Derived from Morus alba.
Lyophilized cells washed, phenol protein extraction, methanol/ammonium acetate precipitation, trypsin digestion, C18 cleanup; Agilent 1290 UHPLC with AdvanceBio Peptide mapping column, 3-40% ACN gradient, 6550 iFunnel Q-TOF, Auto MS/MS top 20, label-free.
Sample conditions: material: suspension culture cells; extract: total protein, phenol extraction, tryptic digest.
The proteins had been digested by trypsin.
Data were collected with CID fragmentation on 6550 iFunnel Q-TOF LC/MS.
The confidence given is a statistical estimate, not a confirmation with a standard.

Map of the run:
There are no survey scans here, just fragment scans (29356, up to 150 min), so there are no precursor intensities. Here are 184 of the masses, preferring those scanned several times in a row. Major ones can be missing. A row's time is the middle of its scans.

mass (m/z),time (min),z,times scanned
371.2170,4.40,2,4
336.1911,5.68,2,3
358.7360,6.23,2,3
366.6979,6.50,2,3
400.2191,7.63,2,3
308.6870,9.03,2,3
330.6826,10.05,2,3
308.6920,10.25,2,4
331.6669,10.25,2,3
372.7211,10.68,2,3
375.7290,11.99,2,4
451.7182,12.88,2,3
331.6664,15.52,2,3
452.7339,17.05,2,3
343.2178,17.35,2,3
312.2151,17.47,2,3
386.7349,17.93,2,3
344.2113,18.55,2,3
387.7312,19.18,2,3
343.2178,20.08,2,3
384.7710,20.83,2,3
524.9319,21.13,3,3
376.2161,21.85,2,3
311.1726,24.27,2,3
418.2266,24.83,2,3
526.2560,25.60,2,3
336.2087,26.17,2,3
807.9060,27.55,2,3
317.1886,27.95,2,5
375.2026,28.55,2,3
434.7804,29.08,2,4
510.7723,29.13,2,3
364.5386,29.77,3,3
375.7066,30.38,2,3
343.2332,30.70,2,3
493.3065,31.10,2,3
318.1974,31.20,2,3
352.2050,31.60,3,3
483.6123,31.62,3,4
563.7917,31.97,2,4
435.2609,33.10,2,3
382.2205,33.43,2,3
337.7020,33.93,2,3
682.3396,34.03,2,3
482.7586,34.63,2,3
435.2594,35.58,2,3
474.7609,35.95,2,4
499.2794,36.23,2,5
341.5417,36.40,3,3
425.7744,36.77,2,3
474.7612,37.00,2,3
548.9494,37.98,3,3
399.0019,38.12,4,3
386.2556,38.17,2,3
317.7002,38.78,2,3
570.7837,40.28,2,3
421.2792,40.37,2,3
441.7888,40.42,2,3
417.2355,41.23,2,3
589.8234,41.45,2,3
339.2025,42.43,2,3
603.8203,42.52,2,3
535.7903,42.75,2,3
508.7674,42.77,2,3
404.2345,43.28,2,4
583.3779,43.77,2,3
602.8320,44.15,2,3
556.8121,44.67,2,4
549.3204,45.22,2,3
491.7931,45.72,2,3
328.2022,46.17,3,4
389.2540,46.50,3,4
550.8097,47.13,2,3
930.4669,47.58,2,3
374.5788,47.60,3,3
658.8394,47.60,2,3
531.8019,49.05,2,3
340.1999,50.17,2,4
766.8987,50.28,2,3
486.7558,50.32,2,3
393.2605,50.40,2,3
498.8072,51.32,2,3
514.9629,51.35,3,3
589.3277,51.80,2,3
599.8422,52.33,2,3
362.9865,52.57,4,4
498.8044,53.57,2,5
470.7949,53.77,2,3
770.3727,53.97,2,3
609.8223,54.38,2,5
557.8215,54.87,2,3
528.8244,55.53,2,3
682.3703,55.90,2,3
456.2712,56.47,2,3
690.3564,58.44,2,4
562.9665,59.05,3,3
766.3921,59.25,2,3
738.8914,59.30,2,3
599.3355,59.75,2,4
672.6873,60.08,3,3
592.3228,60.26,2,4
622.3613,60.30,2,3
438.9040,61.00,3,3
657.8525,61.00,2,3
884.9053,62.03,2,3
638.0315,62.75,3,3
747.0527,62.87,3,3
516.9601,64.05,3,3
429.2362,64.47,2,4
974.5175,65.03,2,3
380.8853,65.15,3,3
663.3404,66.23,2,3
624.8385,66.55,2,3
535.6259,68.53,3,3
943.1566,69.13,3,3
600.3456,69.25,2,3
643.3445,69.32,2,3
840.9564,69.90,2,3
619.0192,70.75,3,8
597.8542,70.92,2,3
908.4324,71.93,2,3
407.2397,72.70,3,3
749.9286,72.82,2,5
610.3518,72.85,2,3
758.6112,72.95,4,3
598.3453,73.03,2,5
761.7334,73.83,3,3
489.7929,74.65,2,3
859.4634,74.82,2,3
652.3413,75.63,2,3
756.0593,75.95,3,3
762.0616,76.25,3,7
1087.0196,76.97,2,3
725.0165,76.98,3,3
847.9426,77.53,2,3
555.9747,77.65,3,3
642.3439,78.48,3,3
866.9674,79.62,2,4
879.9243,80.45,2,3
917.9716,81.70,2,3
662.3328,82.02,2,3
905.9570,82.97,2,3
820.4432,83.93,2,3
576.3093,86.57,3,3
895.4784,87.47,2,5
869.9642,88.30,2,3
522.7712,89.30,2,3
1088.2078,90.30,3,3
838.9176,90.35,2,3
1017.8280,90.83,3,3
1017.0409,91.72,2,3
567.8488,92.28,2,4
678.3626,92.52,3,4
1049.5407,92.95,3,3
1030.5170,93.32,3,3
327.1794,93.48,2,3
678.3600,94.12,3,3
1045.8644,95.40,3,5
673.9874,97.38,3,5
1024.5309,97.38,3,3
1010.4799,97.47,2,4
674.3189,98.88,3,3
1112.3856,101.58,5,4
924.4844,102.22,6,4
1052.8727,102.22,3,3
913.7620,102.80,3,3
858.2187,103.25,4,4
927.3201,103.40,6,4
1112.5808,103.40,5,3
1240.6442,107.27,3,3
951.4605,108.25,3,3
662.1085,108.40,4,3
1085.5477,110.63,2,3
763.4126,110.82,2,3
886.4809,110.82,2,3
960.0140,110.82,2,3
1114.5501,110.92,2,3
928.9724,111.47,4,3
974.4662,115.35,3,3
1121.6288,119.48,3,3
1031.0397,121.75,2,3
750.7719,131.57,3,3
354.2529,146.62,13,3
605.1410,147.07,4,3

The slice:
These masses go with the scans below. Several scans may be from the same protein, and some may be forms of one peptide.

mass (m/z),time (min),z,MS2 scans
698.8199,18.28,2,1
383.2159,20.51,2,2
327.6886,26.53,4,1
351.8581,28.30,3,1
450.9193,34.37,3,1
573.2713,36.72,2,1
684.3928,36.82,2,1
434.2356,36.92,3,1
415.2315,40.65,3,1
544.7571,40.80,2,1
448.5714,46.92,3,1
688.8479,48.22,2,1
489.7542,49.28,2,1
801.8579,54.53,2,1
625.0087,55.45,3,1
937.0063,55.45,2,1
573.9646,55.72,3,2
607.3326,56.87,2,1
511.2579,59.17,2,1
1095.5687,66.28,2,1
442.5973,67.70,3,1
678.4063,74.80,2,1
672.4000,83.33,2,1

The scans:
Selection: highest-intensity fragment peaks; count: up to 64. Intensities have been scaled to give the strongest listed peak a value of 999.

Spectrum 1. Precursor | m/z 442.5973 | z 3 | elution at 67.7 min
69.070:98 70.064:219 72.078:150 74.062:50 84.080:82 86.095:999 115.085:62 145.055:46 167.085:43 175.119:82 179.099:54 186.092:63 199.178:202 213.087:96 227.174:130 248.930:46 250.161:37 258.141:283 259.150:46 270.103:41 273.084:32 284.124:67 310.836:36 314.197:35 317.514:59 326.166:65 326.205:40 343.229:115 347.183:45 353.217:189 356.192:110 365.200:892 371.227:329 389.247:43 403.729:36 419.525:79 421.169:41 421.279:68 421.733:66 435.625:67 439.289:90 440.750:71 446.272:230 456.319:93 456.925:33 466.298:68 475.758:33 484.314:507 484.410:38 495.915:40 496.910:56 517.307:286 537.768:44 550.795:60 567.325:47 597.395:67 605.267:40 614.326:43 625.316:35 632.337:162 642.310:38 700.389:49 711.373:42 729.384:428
Fragment matches:
70.064  immonium P
86.095  immonium L/I
175.119  y1
199.178  a2
213.087  int(PD)
227.174  b2
284.124  int(PDA)
353.217  b4-H2O
356.192  y7-H2O++
365.200  y7++
371.227  b4
389.247  y3
421.733  y8++
446.272  y4
456.319  a5
466.298  b5-H2O
484.314  b5
517.307  y5
597.395  b6
614.326  y6-H2O
632.337  y6
711.373  y7-H2O
729.384  y7
Putative peptide: LISGLIPDAGTIR
Est. probability: 99%
From: Late embryogenesis abundant protein Lea14-A (L484_020339, W9RF40, Morus notabilis)

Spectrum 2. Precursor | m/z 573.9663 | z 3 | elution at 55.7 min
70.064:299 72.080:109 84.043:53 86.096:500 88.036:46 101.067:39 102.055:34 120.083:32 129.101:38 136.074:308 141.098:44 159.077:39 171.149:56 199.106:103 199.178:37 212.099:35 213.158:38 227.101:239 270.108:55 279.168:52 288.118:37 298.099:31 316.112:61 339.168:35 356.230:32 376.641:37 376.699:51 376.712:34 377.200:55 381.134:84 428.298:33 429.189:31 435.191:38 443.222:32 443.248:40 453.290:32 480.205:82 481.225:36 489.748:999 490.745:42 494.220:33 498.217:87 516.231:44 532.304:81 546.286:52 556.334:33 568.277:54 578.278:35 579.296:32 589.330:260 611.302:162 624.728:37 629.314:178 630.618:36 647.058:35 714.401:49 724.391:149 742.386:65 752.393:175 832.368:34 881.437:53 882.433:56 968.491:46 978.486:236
Fragment matches:
70.064  immonium P
72.080  immonium V
84.043  immonium E-H2O
86.096  immonium L/I
102.055  a1
129.101  y1-H2O
136.074  immonium Y
159.077  a2
199.106  int(PE-CO)
213.158  int(VL)
227.101  int(PE)
288.118  a3
298.099  b3-H2O
316.112  b3
356.230  y3-H2O
376.699  y7++
443.248  int(ETVL)
489.748  y9++
498.217  b5-H2O
516.231  b5
532.304  y5
546.286  y10++
589.330  y6
611.302  b6-H2O
629.314  b6
714.401  a7
724.391  b7-H2O
742.386  b7
752.393  y7
881.437  y8
882.433  y8 isotope
968.491  b9
978.486  y9
Putative peptide: EGETVLLPEYGGTQVK
Est. probability: 99%
From: Protein groES (L484_010016, W9QG08, Morus notabilis)

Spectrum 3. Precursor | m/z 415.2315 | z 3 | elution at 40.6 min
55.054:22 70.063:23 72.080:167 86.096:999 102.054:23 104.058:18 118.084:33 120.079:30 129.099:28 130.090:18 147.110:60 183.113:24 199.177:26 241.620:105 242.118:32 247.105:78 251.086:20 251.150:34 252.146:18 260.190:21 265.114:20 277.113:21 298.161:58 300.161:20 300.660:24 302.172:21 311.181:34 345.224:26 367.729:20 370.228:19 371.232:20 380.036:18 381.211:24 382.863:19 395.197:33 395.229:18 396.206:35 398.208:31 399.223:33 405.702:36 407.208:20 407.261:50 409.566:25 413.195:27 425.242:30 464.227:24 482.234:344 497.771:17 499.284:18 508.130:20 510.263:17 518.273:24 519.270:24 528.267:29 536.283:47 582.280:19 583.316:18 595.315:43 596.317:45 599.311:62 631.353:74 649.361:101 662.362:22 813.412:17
Fragment matches:
70.063  immonium P
86.096  immonium L/I
241.620  y4++
251.150  b2
298.161  y5++
395.197  y3
399.223  int(PTSI)
425.242  b8++
464.227  y4-H2O
482.234  y4
518.273  b5-H2O
536.283  b5
595.315  y5
631.353  b6-H2O
649.361  b6
Putative peptide: IHPTSIISGYR
Est. probability: 99%
From: T-complex protein 1 subunit alpha (L484_021782, W9R3R8, Morus notabilis)

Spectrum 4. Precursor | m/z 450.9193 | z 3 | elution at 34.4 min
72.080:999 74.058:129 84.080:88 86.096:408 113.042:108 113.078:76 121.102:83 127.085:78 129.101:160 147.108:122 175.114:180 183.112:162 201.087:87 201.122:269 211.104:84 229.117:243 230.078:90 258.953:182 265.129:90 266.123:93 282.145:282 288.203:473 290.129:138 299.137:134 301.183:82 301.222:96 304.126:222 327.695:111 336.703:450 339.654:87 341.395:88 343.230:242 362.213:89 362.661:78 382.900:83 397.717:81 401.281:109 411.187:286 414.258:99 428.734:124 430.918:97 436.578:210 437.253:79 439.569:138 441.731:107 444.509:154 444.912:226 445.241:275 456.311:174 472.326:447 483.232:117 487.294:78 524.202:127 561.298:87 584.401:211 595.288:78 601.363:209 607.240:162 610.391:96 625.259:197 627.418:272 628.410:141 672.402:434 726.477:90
Fragment matches:
72.080  immonium V
74.058  y1++
84.080  immonium K-NH3
86.096  immonium L/I
129.101  y1-H2O
147.108  y1
266.123  b3
304.126  b6-H2O++
343.230  y3
362.661  b7++
444.912  prec-H2O+++
445.241  prec-NH3+++
456.311  y4
524.202  b5
607.240  b6-H2O
610.391  y5-NH3
625.259  b6
627.418  y5
726.477  y6
Putative peptide: AHGEETVK[Carbamyl]IPVK
Est. probability: 90%
From: Late embryogenesis abundant protein Lea14-A (L484_020339, W9RF40, Morus notabilis)

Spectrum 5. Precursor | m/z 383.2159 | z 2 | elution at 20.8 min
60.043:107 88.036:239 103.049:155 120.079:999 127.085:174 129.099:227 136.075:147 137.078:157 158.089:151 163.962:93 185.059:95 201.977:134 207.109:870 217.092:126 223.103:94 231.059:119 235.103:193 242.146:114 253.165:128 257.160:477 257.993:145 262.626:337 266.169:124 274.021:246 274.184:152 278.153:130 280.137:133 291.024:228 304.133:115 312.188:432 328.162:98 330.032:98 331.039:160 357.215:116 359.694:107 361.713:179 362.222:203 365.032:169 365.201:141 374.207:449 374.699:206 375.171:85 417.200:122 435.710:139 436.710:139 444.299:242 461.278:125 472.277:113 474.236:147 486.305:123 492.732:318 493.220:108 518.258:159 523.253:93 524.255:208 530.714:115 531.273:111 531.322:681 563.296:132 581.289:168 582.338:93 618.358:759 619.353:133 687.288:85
Fragment matches:
120.079  immonium F
207.109  a2
257.160  y2-NH3
266.169  y5++
274.184  y2
304.133  b3-H2O
357.215  int(SAVV)
374.207  prec-H2O++
374.699  prec-NH3++
375.171  b4-H2O
444.299  y4
474.236  b5-H2O
531.322  y5
618.358  y6
Putative peptide: FSSAVVR
Est. probability: 90%
From: Uncharacterized protein (L484_020610, W9SJI3, Morus notabilis)

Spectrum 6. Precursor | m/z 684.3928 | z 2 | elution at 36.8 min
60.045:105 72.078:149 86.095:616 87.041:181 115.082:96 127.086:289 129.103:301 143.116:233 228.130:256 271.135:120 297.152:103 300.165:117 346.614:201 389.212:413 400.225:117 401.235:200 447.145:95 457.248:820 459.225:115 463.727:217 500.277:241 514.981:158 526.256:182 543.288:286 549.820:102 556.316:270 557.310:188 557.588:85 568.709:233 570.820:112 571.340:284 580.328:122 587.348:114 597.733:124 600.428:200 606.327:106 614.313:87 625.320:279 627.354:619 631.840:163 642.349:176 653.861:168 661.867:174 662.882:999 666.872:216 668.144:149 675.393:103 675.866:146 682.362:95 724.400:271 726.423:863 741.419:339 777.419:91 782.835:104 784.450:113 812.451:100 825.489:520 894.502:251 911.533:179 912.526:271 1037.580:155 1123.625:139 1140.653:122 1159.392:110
Fragment matches:
72.078  immonium V
86.095  immonium L/I
228.130  b2
297.152  b3-H2O
400.225  y4
457.248  y5
526.256  b5-NH3
543.288  b5
556.316  y6
570.820  y12++
625.320  b6-NH3
627.354  y7
642.349  b6
675.393  prec-H2O++
675.866  prec-NH3++
724.400  b7-NH3
726.423  y8
741.419  b7
812.451  b8
825.489  y9
894.502  b9-NH3
911.533  b9
1123.625  y12-NH3
1140.653  y12
Putative peptide: LNSGK[Carbamyl]VVAVGPGAR
Est. probability: 85%
From: Protein groES (L484_010016, W9QG08, Morus notabilis)

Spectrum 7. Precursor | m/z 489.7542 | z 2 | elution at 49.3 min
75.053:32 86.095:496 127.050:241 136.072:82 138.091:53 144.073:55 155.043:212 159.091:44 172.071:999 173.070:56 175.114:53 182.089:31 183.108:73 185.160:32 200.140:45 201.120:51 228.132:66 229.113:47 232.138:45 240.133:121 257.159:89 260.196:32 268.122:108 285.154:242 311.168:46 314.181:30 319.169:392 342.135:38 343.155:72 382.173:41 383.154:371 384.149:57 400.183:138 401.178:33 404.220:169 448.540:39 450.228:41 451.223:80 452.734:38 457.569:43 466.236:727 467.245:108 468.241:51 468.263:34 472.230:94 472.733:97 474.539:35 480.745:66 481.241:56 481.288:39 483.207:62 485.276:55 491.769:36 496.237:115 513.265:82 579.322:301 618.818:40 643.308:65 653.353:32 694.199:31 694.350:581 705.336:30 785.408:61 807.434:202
Fragment matches:
86.095  immonium L/I
144.073  a2
155.043  b2-NH3
172.071  b2
175.114  y1
200.140  int(NL-CO)
228.132  int(NL)
232.138  y2
257.159  a3
268.122  b3-NH3
285.154  b3
319.169  y3
382.173  b4-H2O
383.154  b4-NH3
400.183  b4
404.220  y7++
452.734  y8-NH3++
466.236  y4
480.745  prec-H2O++
481.241  prec-NH3++
496.237  b5-NH3
513.265  b5
579.322  y5
643.308  b6-NH3
694.350  y6
807.434  y7
Putative peptide: GNLDIFSGR
Est. probability: 99%
From: PLAT domain-containing protein (L484_003952, W9RJ27, Morus notabilis)

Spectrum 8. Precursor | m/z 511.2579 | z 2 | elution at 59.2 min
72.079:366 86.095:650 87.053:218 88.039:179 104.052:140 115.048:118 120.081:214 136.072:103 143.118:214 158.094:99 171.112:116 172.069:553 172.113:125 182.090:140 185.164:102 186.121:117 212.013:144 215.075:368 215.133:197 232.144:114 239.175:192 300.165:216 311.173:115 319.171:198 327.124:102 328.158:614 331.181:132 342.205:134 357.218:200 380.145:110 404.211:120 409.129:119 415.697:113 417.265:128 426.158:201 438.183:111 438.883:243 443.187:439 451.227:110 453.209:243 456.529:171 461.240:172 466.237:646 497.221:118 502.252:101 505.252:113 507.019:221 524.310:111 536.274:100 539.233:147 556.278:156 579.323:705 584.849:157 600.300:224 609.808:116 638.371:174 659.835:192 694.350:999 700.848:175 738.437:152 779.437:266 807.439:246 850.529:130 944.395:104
Compared with scan 7, this peptide measures about 43.01 Da heavier. The peaks in common include scan 7's y2, y3, y4, y5, y6 and y7. Moved by the same mass: scan 7's b2 to 215.075, b3 to 328.158, b4 to 443.187, b5 to 556.278.
Fragment matches:
86.095  immonium L/I
88.039  immonium D
120.081  immonium F
158.094  y1-NH3
215.075  b2
232.144  y2
300.165  a3
319.171  y3
328.158  b3
426.158  b4-NH3
443.187  b4
461.240  y8++
466.237  y4
502.252  prec-H2O++
556.278  b5
579.323  y5
694.350  y6
807.439  y7
Putative peptide: [Carbamyl]-GNLDIFSGR
Est. probability: 90%
From: PLAT domain-containing protein (L484_003952, W9RJ27, Morus notabilis)

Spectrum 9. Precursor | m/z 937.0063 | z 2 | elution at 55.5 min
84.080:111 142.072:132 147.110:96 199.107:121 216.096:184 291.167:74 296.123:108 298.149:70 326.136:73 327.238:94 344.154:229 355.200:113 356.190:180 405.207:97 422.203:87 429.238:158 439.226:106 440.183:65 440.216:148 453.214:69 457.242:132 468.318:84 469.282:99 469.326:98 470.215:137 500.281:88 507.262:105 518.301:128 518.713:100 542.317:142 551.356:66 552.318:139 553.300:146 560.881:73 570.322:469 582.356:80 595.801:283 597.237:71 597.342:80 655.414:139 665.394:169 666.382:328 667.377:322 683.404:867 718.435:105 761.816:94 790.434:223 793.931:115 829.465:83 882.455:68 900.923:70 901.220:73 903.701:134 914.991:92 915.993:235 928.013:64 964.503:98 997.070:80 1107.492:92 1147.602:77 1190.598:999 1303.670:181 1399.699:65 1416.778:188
Fragment matches:
84.080  immonium K-NH3
147.110  y1
216.096  b2
291.167  y3
344.154  b4
356.190  int(NAGI)
405.207  y4
439.226  b5-H2O
440.216  b5-NH3
457.242  b5
500.281  y5-H2O
518.301  y5
552.318  b6-H2O
553.300  b6-NH3
570.322  b6
595.801  y11++
655.414  a7
665.394  b7-H2O
666.382  b7-NH3
683.404  b7
790.434  y7
793.931  y15++
829.465  y16++
928.013  prec-H2O++
964.503  y9
1190.598  y11
1303.670  y12
1416.778  y13
Putative peptide: TNAGILLPESSTK[Carbamyl]LNSGK
Est. probability: 85%
From: Protein groES (L484_010016, W9QG08, Morus notabilis)

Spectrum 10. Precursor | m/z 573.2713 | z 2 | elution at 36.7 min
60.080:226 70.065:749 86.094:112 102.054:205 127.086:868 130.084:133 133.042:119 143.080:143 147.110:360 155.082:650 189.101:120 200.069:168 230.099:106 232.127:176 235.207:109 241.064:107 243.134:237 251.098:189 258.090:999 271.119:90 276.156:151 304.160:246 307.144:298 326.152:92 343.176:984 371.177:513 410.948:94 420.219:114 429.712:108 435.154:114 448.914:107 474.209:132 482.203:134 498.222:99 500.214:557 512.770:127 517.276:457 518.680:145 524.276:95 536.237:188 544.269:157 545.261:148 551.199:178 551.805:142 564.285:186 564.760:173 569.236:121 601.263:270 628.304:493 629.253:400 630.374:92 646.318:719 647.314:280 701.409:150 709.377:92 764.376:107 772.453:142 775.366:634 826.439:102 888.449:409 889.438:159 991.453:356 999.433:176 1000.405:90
Fragment matches:
70.065  immonium P
86.094  immonium L/I
102.054  immonium E
130.084  y1-NH3
133.042  immonium C(cam)
230.099  a2
243.134  int(LE)
258.090  b2
307.144  y2
343.176  a3
371.177  b3
420.219  y3
482.203  b4-H2O
500.214  b4
517.276  y4
564.760  prec-NH3++
601.263  a5
628.304  y5-H2O
629.253  b5
646.318  y5
775.366  y6
888.449  y7
999.433  b8
Putative peptide: PC[Carbamidomethyl]LEEPIC[Carbamidomethyl]K
Est. probability: 99%
From: PLAT domain-containing protein (L484_003952, W9RJ27, Morus notabilis)

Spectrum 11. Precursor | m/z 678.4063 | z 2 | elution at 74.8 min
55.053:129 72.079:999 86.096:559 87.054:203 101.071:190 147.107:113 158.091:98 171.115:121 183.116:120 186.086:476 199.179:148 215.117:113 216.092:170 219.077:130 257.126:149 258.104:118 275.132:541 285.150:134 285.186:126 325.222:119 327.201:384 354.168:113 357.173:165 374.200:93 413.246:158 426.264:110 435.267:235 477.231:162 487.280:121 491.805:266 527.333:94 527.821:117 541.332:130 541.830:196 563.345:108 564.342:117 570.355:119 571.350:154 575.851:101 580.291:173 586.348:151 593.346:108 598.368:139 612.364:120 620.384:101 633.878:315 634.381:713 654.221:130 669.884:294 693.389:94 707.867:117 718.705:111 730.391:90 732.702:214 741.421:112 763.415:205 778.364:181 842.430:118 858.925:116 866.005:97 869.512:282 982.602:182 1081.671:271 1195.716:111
Fragment matches:
72.079  immonium V
86.096  immonium L/I
87.054  immonium N
158.091  int(NA-CO)
171.115  b2
186.086  int(NA)
258.104  y3-NH3
275.132  y3
285.150  b3
327.201  int(LVN)
357.173  y4-NH3
374.200  y4
413.246  b4
426.264  b8-H2O++
435.267  b8++
487.280  y5
491.805  b9++
527.821  y10-NH3++
541.332  b10++
586.348  y6
593.346  y11++
598.368  b11++
633.878  b12++
669.884  prec-NH3++
869.512  b8
982.602  b9
1081.671  b10
1195.716  b11
Putative peptide: LGNKPLFVLVNAA
Est. probability: 99%
From: adenine phosphoribosyltransferase (L484_005256, W9QXV7, Morus notabilis)

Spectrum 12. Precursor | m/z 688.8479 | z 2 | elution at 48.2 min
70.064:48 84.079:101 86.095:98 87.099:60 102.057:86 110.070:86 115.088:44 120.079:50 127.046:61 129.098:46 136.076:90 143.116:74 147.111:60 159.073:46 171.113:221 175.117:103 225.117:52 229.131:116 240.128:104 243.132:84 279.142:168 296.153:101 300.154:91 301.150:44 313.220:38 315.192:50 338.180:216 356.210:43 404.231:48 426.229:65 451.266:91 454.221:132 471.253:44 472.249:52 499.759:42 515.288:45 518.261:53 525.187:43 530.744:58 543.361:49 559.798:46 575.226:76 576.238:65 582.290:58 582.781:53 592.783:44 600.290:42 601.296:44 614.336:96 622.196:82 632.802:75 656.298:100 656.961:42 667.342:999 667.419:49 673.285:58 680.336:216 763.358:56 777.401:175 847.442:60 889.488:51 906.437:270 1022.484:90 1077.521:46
Fragment matches:
86.095  immonium L/I
136.076  immonium Y
143.116  a2
171.113  b2
175.117  y1
300.154  b3
338.180  y2
451.266  y3
454.221  b4-NH3
471.253  b4
582.290  b5-H2O
592.783  b9-H2O++
600.290  b5
614.336  y4
680.336  prec-NH3++
763.358  b6
777.401  y5
906.437  y6
1022.484  b8-NH3
1077.521  y7
Putative peptide: LGEK[Carbamyl]EYYLYR
Est. probability: 90%
From: Protein groES (L484_010016, W9QG08, Morus notabilis)

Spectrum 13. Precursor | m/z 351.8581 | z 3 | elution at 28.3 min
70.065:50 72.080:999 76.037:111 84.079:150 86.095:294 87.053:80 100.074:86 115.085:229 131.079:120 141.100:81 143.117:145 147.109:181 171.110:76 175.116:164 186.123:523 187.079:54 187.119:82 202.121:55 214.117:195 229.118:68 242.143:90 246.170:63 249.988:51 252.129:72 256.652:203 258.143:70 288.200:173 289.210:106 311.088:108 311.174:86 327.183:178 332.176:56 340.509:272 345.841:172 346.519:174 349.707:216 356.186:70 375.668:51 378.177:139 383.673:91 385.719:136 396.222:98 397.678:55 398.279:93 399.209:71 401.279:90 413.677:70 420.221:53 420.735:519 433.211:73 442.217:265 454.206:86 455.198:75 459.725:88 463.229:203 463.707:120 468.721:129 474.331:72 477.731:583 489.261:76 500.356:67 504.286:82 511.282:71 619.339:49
Fragment matches: no assignments
Putative peptide: not identified

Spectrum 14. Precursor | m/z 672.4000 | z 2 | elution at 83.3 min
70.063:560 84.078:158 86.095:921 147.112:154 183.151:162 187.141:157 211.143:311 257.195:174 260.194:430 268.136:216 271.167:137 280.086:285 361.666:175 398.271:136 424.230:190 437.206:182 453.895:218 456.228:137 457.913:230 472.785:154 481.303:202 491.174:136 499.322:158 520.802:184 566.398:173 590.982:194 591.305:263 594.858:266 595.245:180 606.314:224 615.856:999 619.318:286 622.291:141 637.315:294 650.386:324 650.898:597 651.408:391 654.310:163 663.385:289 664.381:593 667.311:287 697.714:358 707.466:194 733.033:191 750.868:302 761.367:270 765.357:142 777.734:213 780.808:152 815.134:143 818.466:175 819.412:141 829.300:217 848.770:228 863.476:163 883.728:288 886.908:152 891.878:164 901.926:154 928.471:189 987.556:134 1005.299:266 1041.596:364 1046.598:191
Fragment matches:
70.063  immonium P
86.095  immonium L/I
147.112  y1
183.151  a2
211.143  b2
260.194  y2
398.271  int(K[Carbamyl]LI)
481.303  b4
615.856  y10++
619.318  y5-H2O
637.315  y5
663.385  prec-H2O++
707.466  b6
863.476  y7
Putative peptide: IPVK[Carbamyl]LIFDDIK
Est. probability: 90%
From: Late embryogenesis abundant protein Lea14-A (L484_020339, W9RF40, Morus notabilis)

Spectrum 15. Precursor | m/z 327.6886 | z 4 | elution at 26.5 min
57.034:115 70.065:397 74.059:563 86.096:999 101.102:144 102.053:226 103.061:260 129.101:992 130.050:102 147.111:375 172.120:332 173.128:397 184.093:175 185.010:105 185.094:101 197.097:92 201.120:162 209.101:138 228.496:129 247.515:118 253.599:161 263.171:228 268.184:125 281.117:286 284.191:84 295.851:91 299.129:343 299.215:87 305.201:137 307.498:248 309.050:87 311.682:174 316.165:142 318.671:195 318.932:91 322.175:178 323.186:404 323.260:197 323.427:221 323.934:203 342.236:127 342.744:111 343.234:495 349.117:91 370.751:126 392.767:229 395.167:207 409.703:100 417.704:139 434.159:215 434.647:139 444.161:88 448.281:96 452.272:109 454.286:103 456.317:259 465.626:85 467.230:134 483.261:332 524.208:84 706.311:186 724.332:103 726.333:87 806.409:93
Against scan 4, the neutral mass is about 43.01 Da lighter. Recurring here: scan 4's b5, y1, y1++, y3 and y4.
Fragment matches:
70.065  immonium P
74.059  y1++
86.096  immonium L/I
129.101  y1-H2O
147.111  y1
172.120  y3++
209.101  b2
228.496  y6+++
253.599  b5-H2O++
305.201  y8+++
323.186  prec-H2O++++
323.427  prec-NH3++++
343.234  y3
392.767  y7++
395.167  b4
417.704  b8-H2O++
448.281  y8-H2O++
456.317  y4
483.261  b9++
524.208  b5
706.311  b7-H2O
724.332  b7
Putative peptide: AHGEETVKIPVK
Est. probability: 99%
From: Late embryogenesis abundant protein Lea14-A (L484_020339, W9RF40, Morus notabilis)

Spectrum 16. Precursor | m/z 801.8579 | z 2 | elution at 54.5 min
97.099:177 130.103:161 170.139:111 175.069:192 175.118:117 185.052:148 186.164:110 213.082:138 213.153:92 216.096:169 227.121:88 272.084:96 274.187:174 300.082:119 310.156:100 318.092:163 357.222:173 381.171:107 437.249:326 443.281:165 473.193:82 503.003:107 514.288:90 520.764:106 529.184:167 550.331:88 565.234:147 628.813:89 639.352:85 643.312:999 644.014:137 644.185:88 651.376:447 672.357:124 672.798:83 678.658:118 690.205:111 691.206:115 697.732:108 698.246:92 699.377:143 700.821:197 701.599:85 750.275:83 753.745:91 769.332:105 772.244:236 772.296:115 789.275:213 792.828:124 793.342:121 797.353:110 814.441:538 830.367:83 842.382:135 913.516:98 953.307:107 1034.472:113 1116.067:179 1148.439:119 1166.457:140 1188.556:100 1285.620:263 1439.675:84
Fragment matches:
175.069  a2
175.118  y1
274.187  y2
300.082  b3-H2O
318.092  b3
437.249  y3
550.331  y4
643.312  y10++
651.376  y5
690.205  b6
700.821  y11++
789.275  b7
793.342  prec-NH3++
814.441  y6
913.516  y7
1148.439  b10-H2O
1166.457  b10
1188.556  y9
1285.620  y10
Putative peptide: DSDPDC[Carbamidomethyl]VYTIYVR
Est. probability: 99%
From: PLAT domain-containing protein (L484_003952, W9RJ27, Morus notabilis)

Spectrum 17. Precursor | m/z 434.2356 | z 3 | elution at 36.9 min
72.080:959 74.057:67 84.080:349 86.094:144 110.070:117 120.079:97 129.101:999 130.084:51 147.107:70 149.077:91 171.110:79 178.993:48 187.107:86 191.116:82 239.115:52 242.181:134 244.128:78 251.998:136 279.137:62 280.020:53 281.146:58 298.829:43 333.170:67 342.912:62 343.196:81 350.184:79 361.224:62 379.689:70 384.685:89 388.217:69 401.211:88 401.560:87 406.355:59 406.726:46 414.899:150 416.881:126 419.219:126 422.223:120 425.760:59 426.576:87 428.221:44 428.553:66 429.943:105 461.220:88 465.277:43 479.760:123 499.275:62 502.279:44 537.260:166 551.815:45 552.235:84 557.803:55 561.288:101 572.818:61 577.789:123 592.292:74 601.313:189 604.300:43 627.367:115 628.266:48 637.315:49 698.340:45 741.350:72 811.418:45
Fragment matches:
72.080  immonium V
84.080  immonium K-NH3
86.094  immonium L/I
110.070  immonium H
120.079  immonium F
129.101  y1-H2O
281.146  y5++
333.170  y3
343.196  b3
401.211  y10+++
419.219  b7-H2O++
428.221  b7++
428.553  prec-NH3+++
479.760  y8++
537.260  y9++
561.288  y5
577.789  b10++
601.313  y10++
698.340  y6
811.418  y7
Putative peptide: VKDFIHDIGEK
Est. probability: 99%
From: Late embryogenesis abundant protein Lea14-A (L484_020339, W9RF40, Morus notabilis)

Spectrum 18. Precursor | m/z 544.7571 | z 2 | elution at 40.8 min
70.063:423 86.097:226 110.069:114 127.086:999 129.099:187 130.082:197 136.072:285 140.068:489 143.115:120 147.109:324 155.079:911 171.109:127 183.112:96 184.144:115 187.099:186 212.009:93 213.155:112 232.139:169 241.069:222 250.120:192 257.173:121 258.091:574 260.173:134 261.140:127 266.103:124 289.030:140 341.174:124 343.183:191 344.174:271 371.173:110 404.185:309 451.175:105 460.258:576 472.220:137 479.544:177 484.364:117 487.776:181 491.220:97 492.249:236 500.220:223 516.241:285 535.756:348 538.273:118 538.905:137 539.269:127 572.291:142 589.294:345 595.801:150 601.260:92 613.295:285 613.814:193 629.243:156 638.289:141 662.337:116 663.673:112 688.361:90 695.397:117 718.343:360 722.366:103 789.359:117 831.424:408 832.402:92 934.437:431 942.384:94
Relative to scan 10, this peptide measures about 57.03 Da lighter. Shifted by that mass: that scan's b8 to 942.384 (b9 here), y2 to 250.120, y4 to 460.258, y5 to 589.294, y6 to 718.343.
Fragment matches:
70.063  immonium P
86.097  immonium L/I
127.086  a2
147.109  y1
155.079  b2
250.120  y2
258.091  b3
371.173  b4
460.258  y4
472.220  a5
500.220  b5
516.241  y9++
535.756  prec-H2O++
589.294  y5
718.343  y6
831.424  y7
934.437  y8
942.384  b9
Putative peptide: GPCLEEPICK
Est. probability: 99%
From: PLAT domain-containing protein (L484_003952, W9RJ27, Morus notabilis)

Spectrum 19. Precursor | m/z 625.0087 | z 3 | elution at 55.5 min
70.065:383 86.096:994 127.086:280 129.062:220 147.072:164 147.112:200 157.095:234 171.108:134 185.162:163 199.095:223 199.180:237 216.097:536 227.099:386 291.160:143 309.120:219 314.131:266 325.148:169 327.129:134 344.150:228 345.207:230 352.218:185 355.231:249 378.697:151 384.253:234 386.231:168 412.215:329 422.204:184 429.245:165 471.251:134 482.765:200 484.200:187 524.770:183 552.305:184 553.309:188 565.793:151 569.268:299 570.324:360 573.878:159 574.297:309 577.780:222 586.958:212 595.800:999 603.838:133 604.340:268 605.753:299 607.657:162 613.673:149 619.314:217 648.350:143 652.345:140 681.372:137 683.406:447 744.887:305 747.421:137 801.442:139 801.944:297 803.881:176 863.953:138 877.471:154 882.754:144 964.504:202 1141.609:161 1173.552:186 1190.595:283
Fragment matches:
70.065  immonium P
86.096  immonium L/I
216.097  b2
314.131  int(PES)
327.129  b4-NH3
344.150  b4
355.231  int(AGIL)
552.305  b6-H2O
553.309  y16+++
570.324  b6
595.800  y11++
648.350  b13-NH3++
652.345  y12++
683.406  b7
877.471  y8
964.504  y9
1190.595  y11
Putative peptide: TNAGILLPESSTKLNSGK[Carbamyl]
Est. probability: 30%
Other possibilities: TNAGILLPESSTK[Carbamyl]LNSGK, probability 5%
From: Protein groES (L484_010016, W9QG08, Morus notabilis), if the peptide is right

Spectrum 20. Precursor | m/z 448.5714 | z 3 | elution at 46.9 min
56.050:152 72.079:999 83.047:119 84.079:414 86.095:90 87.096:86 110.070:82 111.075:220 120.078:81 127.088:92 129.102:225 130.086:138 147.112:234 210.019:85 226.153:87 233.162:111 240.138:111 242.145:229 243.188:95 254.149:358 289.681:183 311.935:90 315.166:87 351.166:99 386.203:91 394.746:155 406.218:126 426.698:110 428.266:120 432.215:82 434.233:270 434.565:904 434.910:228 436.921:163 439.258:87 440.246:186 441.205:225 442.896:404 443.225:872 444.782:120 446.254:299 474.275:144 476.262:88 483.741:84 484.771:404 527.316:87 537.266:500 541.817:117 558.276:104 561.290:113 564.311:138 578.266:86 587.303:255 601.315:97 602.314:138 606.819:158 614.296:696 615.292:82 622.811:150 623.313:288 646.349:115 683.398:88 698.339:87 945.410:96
Against scan 17, this peptide measures about 43.01 Da heavier. The peaks in common include that scan's y5, y6 and y9++. Shifted by that mass, divided by the ion's charge: scan 17's b3 to 386.203, y10++ to 622.811.
Fragment matches:
72.079  immonium V
84.079  immonium K-NH3
86.095  immonium L/I
110.070  immonium H
120.078  immonium F
127.088  b2-H2O++
129.102  y1-H2O
130.086  y1-NH3
147.112  y1
254.149  b2-NH3
315.166  y3-H2O
386.203  b3
406.218  y7++
441.205  b7-NH3++
442.896  prec-NH3+++
446.254  y4
537.266  y9++
561.290  y5
614.296  y10-NH3++
622.811  y10++
646.349  b5
698.339  y6
Putative peptide: VK[Carbamyl]DFIHDIGEK
Est. probability: 85%
From: Late embryogenesis abundant protein Lea14-A (L484_020339, W9RF40, Morus notabilis)

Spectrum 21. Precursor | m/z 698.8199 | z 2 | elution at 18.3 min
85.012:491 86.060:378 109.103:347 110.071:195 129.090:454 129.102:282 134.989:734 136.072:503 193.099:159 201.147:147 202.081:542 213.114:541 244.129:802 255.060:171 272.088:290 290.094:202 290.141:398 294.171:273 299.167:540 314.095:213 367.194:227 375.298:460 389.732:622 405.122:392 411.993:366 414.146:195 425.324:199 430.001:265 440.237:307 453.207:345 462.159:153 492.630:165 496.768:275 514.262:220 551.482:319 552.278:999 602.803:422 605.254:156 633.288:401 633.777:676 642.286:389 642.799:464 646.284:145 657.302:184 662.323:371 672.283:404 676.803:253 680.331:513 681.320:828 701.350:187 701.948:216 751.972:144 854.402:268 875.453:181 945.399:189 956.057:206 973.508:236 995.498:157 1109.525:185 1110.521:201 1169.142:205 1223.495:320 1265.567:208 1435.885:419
Fragment matches:
86.060  a1
272.088  int(SSD-H2O)
290.094  int(SSD)
290.141  y2
299.167  int(AQV)
405.122  int(SSDD)
440.237  y7++
453.207  y3
552.278  y4
633.288  y11-H2O++
633.777  y11-NH3++
642.286  y11++
662.323  y5-H2O
680.331  y5
1109.525  y9
1110.521  y9 isotope
1265.567  y11-H2O
Putative peptide: [Acetyl]-ASSDDKAQVYDR
Est. probability: 99%
From: Late embryogenesis abundant protein Lea14-A (L484_020339, W9RF40, Morus notabilis)

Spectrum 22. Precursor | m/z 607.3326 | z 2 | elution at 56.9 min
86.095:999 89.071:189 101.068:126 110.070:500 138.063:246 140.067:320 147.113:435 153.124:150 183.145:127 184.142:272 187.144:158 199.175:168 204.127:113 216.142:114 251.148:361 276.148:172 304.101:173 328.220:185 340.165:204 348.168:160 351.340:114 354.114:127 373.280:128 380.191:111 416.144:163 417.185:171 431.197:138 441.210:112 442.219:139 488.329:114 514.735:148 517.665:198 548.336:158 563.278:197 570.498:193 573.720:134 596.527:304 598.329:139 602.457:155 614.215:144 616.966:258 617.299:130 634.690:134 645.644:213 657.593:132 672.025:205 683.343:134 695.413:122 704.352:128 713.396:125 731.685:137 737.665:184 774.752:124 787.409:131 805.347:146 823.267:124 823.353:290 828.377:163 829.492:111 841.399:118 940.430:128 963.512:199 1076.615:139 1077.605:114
Fragment matches:
86.095  immonium L/I
110.070  immonium H
147.113  y1
251.148  b2
373.280  y3
598.329  prec-H2O++
841.399  b8
963.512  y9
1076.615  y10
Putative peptide: HLSSMGLDLIK
Est. probability: 90%
From: T-complex protein 1 subunit alpha (L484_021782, W9R3R8, Morus notabilis)

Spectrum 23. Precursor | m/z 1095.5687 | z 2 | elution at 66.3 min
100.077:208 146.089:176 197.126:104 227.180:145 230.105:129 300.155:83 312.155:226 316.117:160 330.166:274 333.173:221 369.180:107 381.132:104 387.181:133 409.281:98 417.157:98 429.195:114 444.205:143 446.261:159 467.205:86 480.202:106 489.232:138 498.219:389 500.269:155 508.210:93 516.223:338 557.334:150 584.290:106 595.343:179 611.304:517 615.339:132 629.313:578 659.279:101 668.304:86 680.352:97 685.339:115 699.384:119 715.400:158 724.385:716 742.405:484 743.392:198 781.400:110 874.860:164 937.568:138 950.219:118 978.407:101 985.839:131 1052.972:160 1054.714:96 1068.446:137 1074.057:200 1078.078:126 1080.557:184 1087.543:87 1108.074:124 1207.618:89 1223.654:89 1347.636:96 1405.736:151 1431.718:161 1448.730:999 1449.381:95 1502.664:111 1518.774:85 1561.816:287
Fragment matches:
300.155  int(LGE)
312.155  int(ETV-H2O)
316.117  b3
330.166  int(ETV)
333.173  y3
417.157  b4
446.261  y4
498.219  b5-H2O
516.223  b5
611.304  b6-H2O
629.313  b6
724.385  b7-H2O
742.405  b7
781.400  y14++
1431.718  y13-NH3
1448.730  y13
1561.816  y14
Putative peptide: EGETVLLPEYGGTQVK[Carbamyl]LGEK
Est. probability: 30%
From: Protein groES (L484_010016, W9QG08, Morus notabilis), if the peptide is right

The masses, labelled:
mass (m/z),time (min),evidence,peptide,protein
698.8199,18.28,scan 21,[Acetyl]-ASSDDKAQVYDR,Late embryogenesis abundant protein Lea14-A (W9RF40)
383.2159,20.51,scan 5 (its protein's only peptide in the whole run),FSSAVVR,Uncharacterized protein (W9SJI3) (rests on one peptide)
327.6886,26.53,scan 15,AHGEETVKIPVK,Late embryogenesis abundant protein Lea14-A (W9RF40)
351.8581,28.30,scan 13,unassigned,-
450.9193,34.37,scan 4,AHGEETVK[Carbamyl]IPVK,Late embryogenesis abundant protein Lea14-A (W9RF40)
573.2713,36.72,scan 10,PC[Carbamidomethyl]LEEPIC[Carbamidomethyl]K,PLAT domain-containing protein (W9RJ27)
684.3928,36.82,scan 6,LNSGK[Carbamyl]VVAVGPGAR,Protein groES (W9QG08)
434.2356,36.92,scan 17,VKDFIHDIGEK,Late embryogenesis abundant protein Lea14-A (W9RF40)
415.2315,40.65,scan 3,IHPTSIISGYR,T-complex protein 1 subunit alpha (W9R3R8)
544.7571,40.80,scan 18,GPCLEEPICK,PLAT domain-containing protein (W9RJ27)
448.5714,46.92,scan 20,VK[Carbamyl]DFIHDIGEK,Late embryogenesis abundant protein Lea14-A (W9RF40)
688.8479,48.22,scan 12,LGEK[Carbamyl]EYYLYR,Protein groES (W9QG08)
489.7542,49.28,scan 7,GNLDIFSGR,PLAT domain-containing protein (W9RJ27)
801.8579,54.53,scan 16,DSDPDC[Carbamidomethyl]VYTIYVR,PLAT domain-containing protein (W9RJ27)
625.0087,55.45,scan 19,TNAGILLPESSTKLNSGK[Carbamyl] (only a guess),"Protein groES (W9QG08), if the peptide is right"
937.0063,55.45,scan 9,TNAGILLPESSTK[Carbamyl]LNSGK,Protein groES (W9QG08)
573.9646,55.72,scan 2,EGETVLLPEYGGTQVK,Protein groES (W9QG08)
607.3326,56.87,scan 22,HLSSMGLDLIK,T-complex protein 1 subunit alpha (W9R3R8)
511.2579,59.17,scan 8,[Carbamyl]-GNLDIFSGR,PLAT domain-containing protein (W9RJ27)
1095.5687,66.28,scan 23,EGETVLLPEYGGTQVK[Carbamyl]LGEK (only a guess),"Protein groES (W9QG08), if the peptide is right"
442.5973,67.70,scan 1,LISGLIPDAGTIR,Late embryogenesis abundant protein Lea14-A (W9RF40)
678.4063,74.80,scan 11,LGNKPLFVLVNAA,adenine phosphoribosyltransferase (W9QXV7)
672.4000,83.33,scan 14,IPVK[Carbamyl]LIFDDIK,Late embryogenesis abundant protein Lea14-A (W9RF40)

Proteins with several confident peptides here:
- Scans 1, 4, 14, 15, 17, 20 and 21: 5 peptides of Late embryogenesis abundant protein Lea14-A (L484_020339, W9RF40, Morus notabilis). These scans cover residues 2-13, 39-49 and 108-139 of its 367 residues.
- Scans 2, 6, 9 and 12: 4 peptides of Protein groES (L484_010016, W9QG08, Morus notabilis). These scans cover residues 24-50 and 63-88 of its 98 residues. Scans 19 and 23 may belong here too.
- Scans 3 and 22: 2 peptides of T-complex protein 1 subunit alpha (L484_021782, W9R3R8, Morus notabilis). These scans cover residues 115-125 and 497-507 of its 557 residues.
- Scans 7, 8, 10, 16 and 18: 4 peptides of PLAT domain-containing protein (L484_003952, W9RJ27, Morus notabilis). These scans cover residues 23-35 and 82-100 of its 190 residues.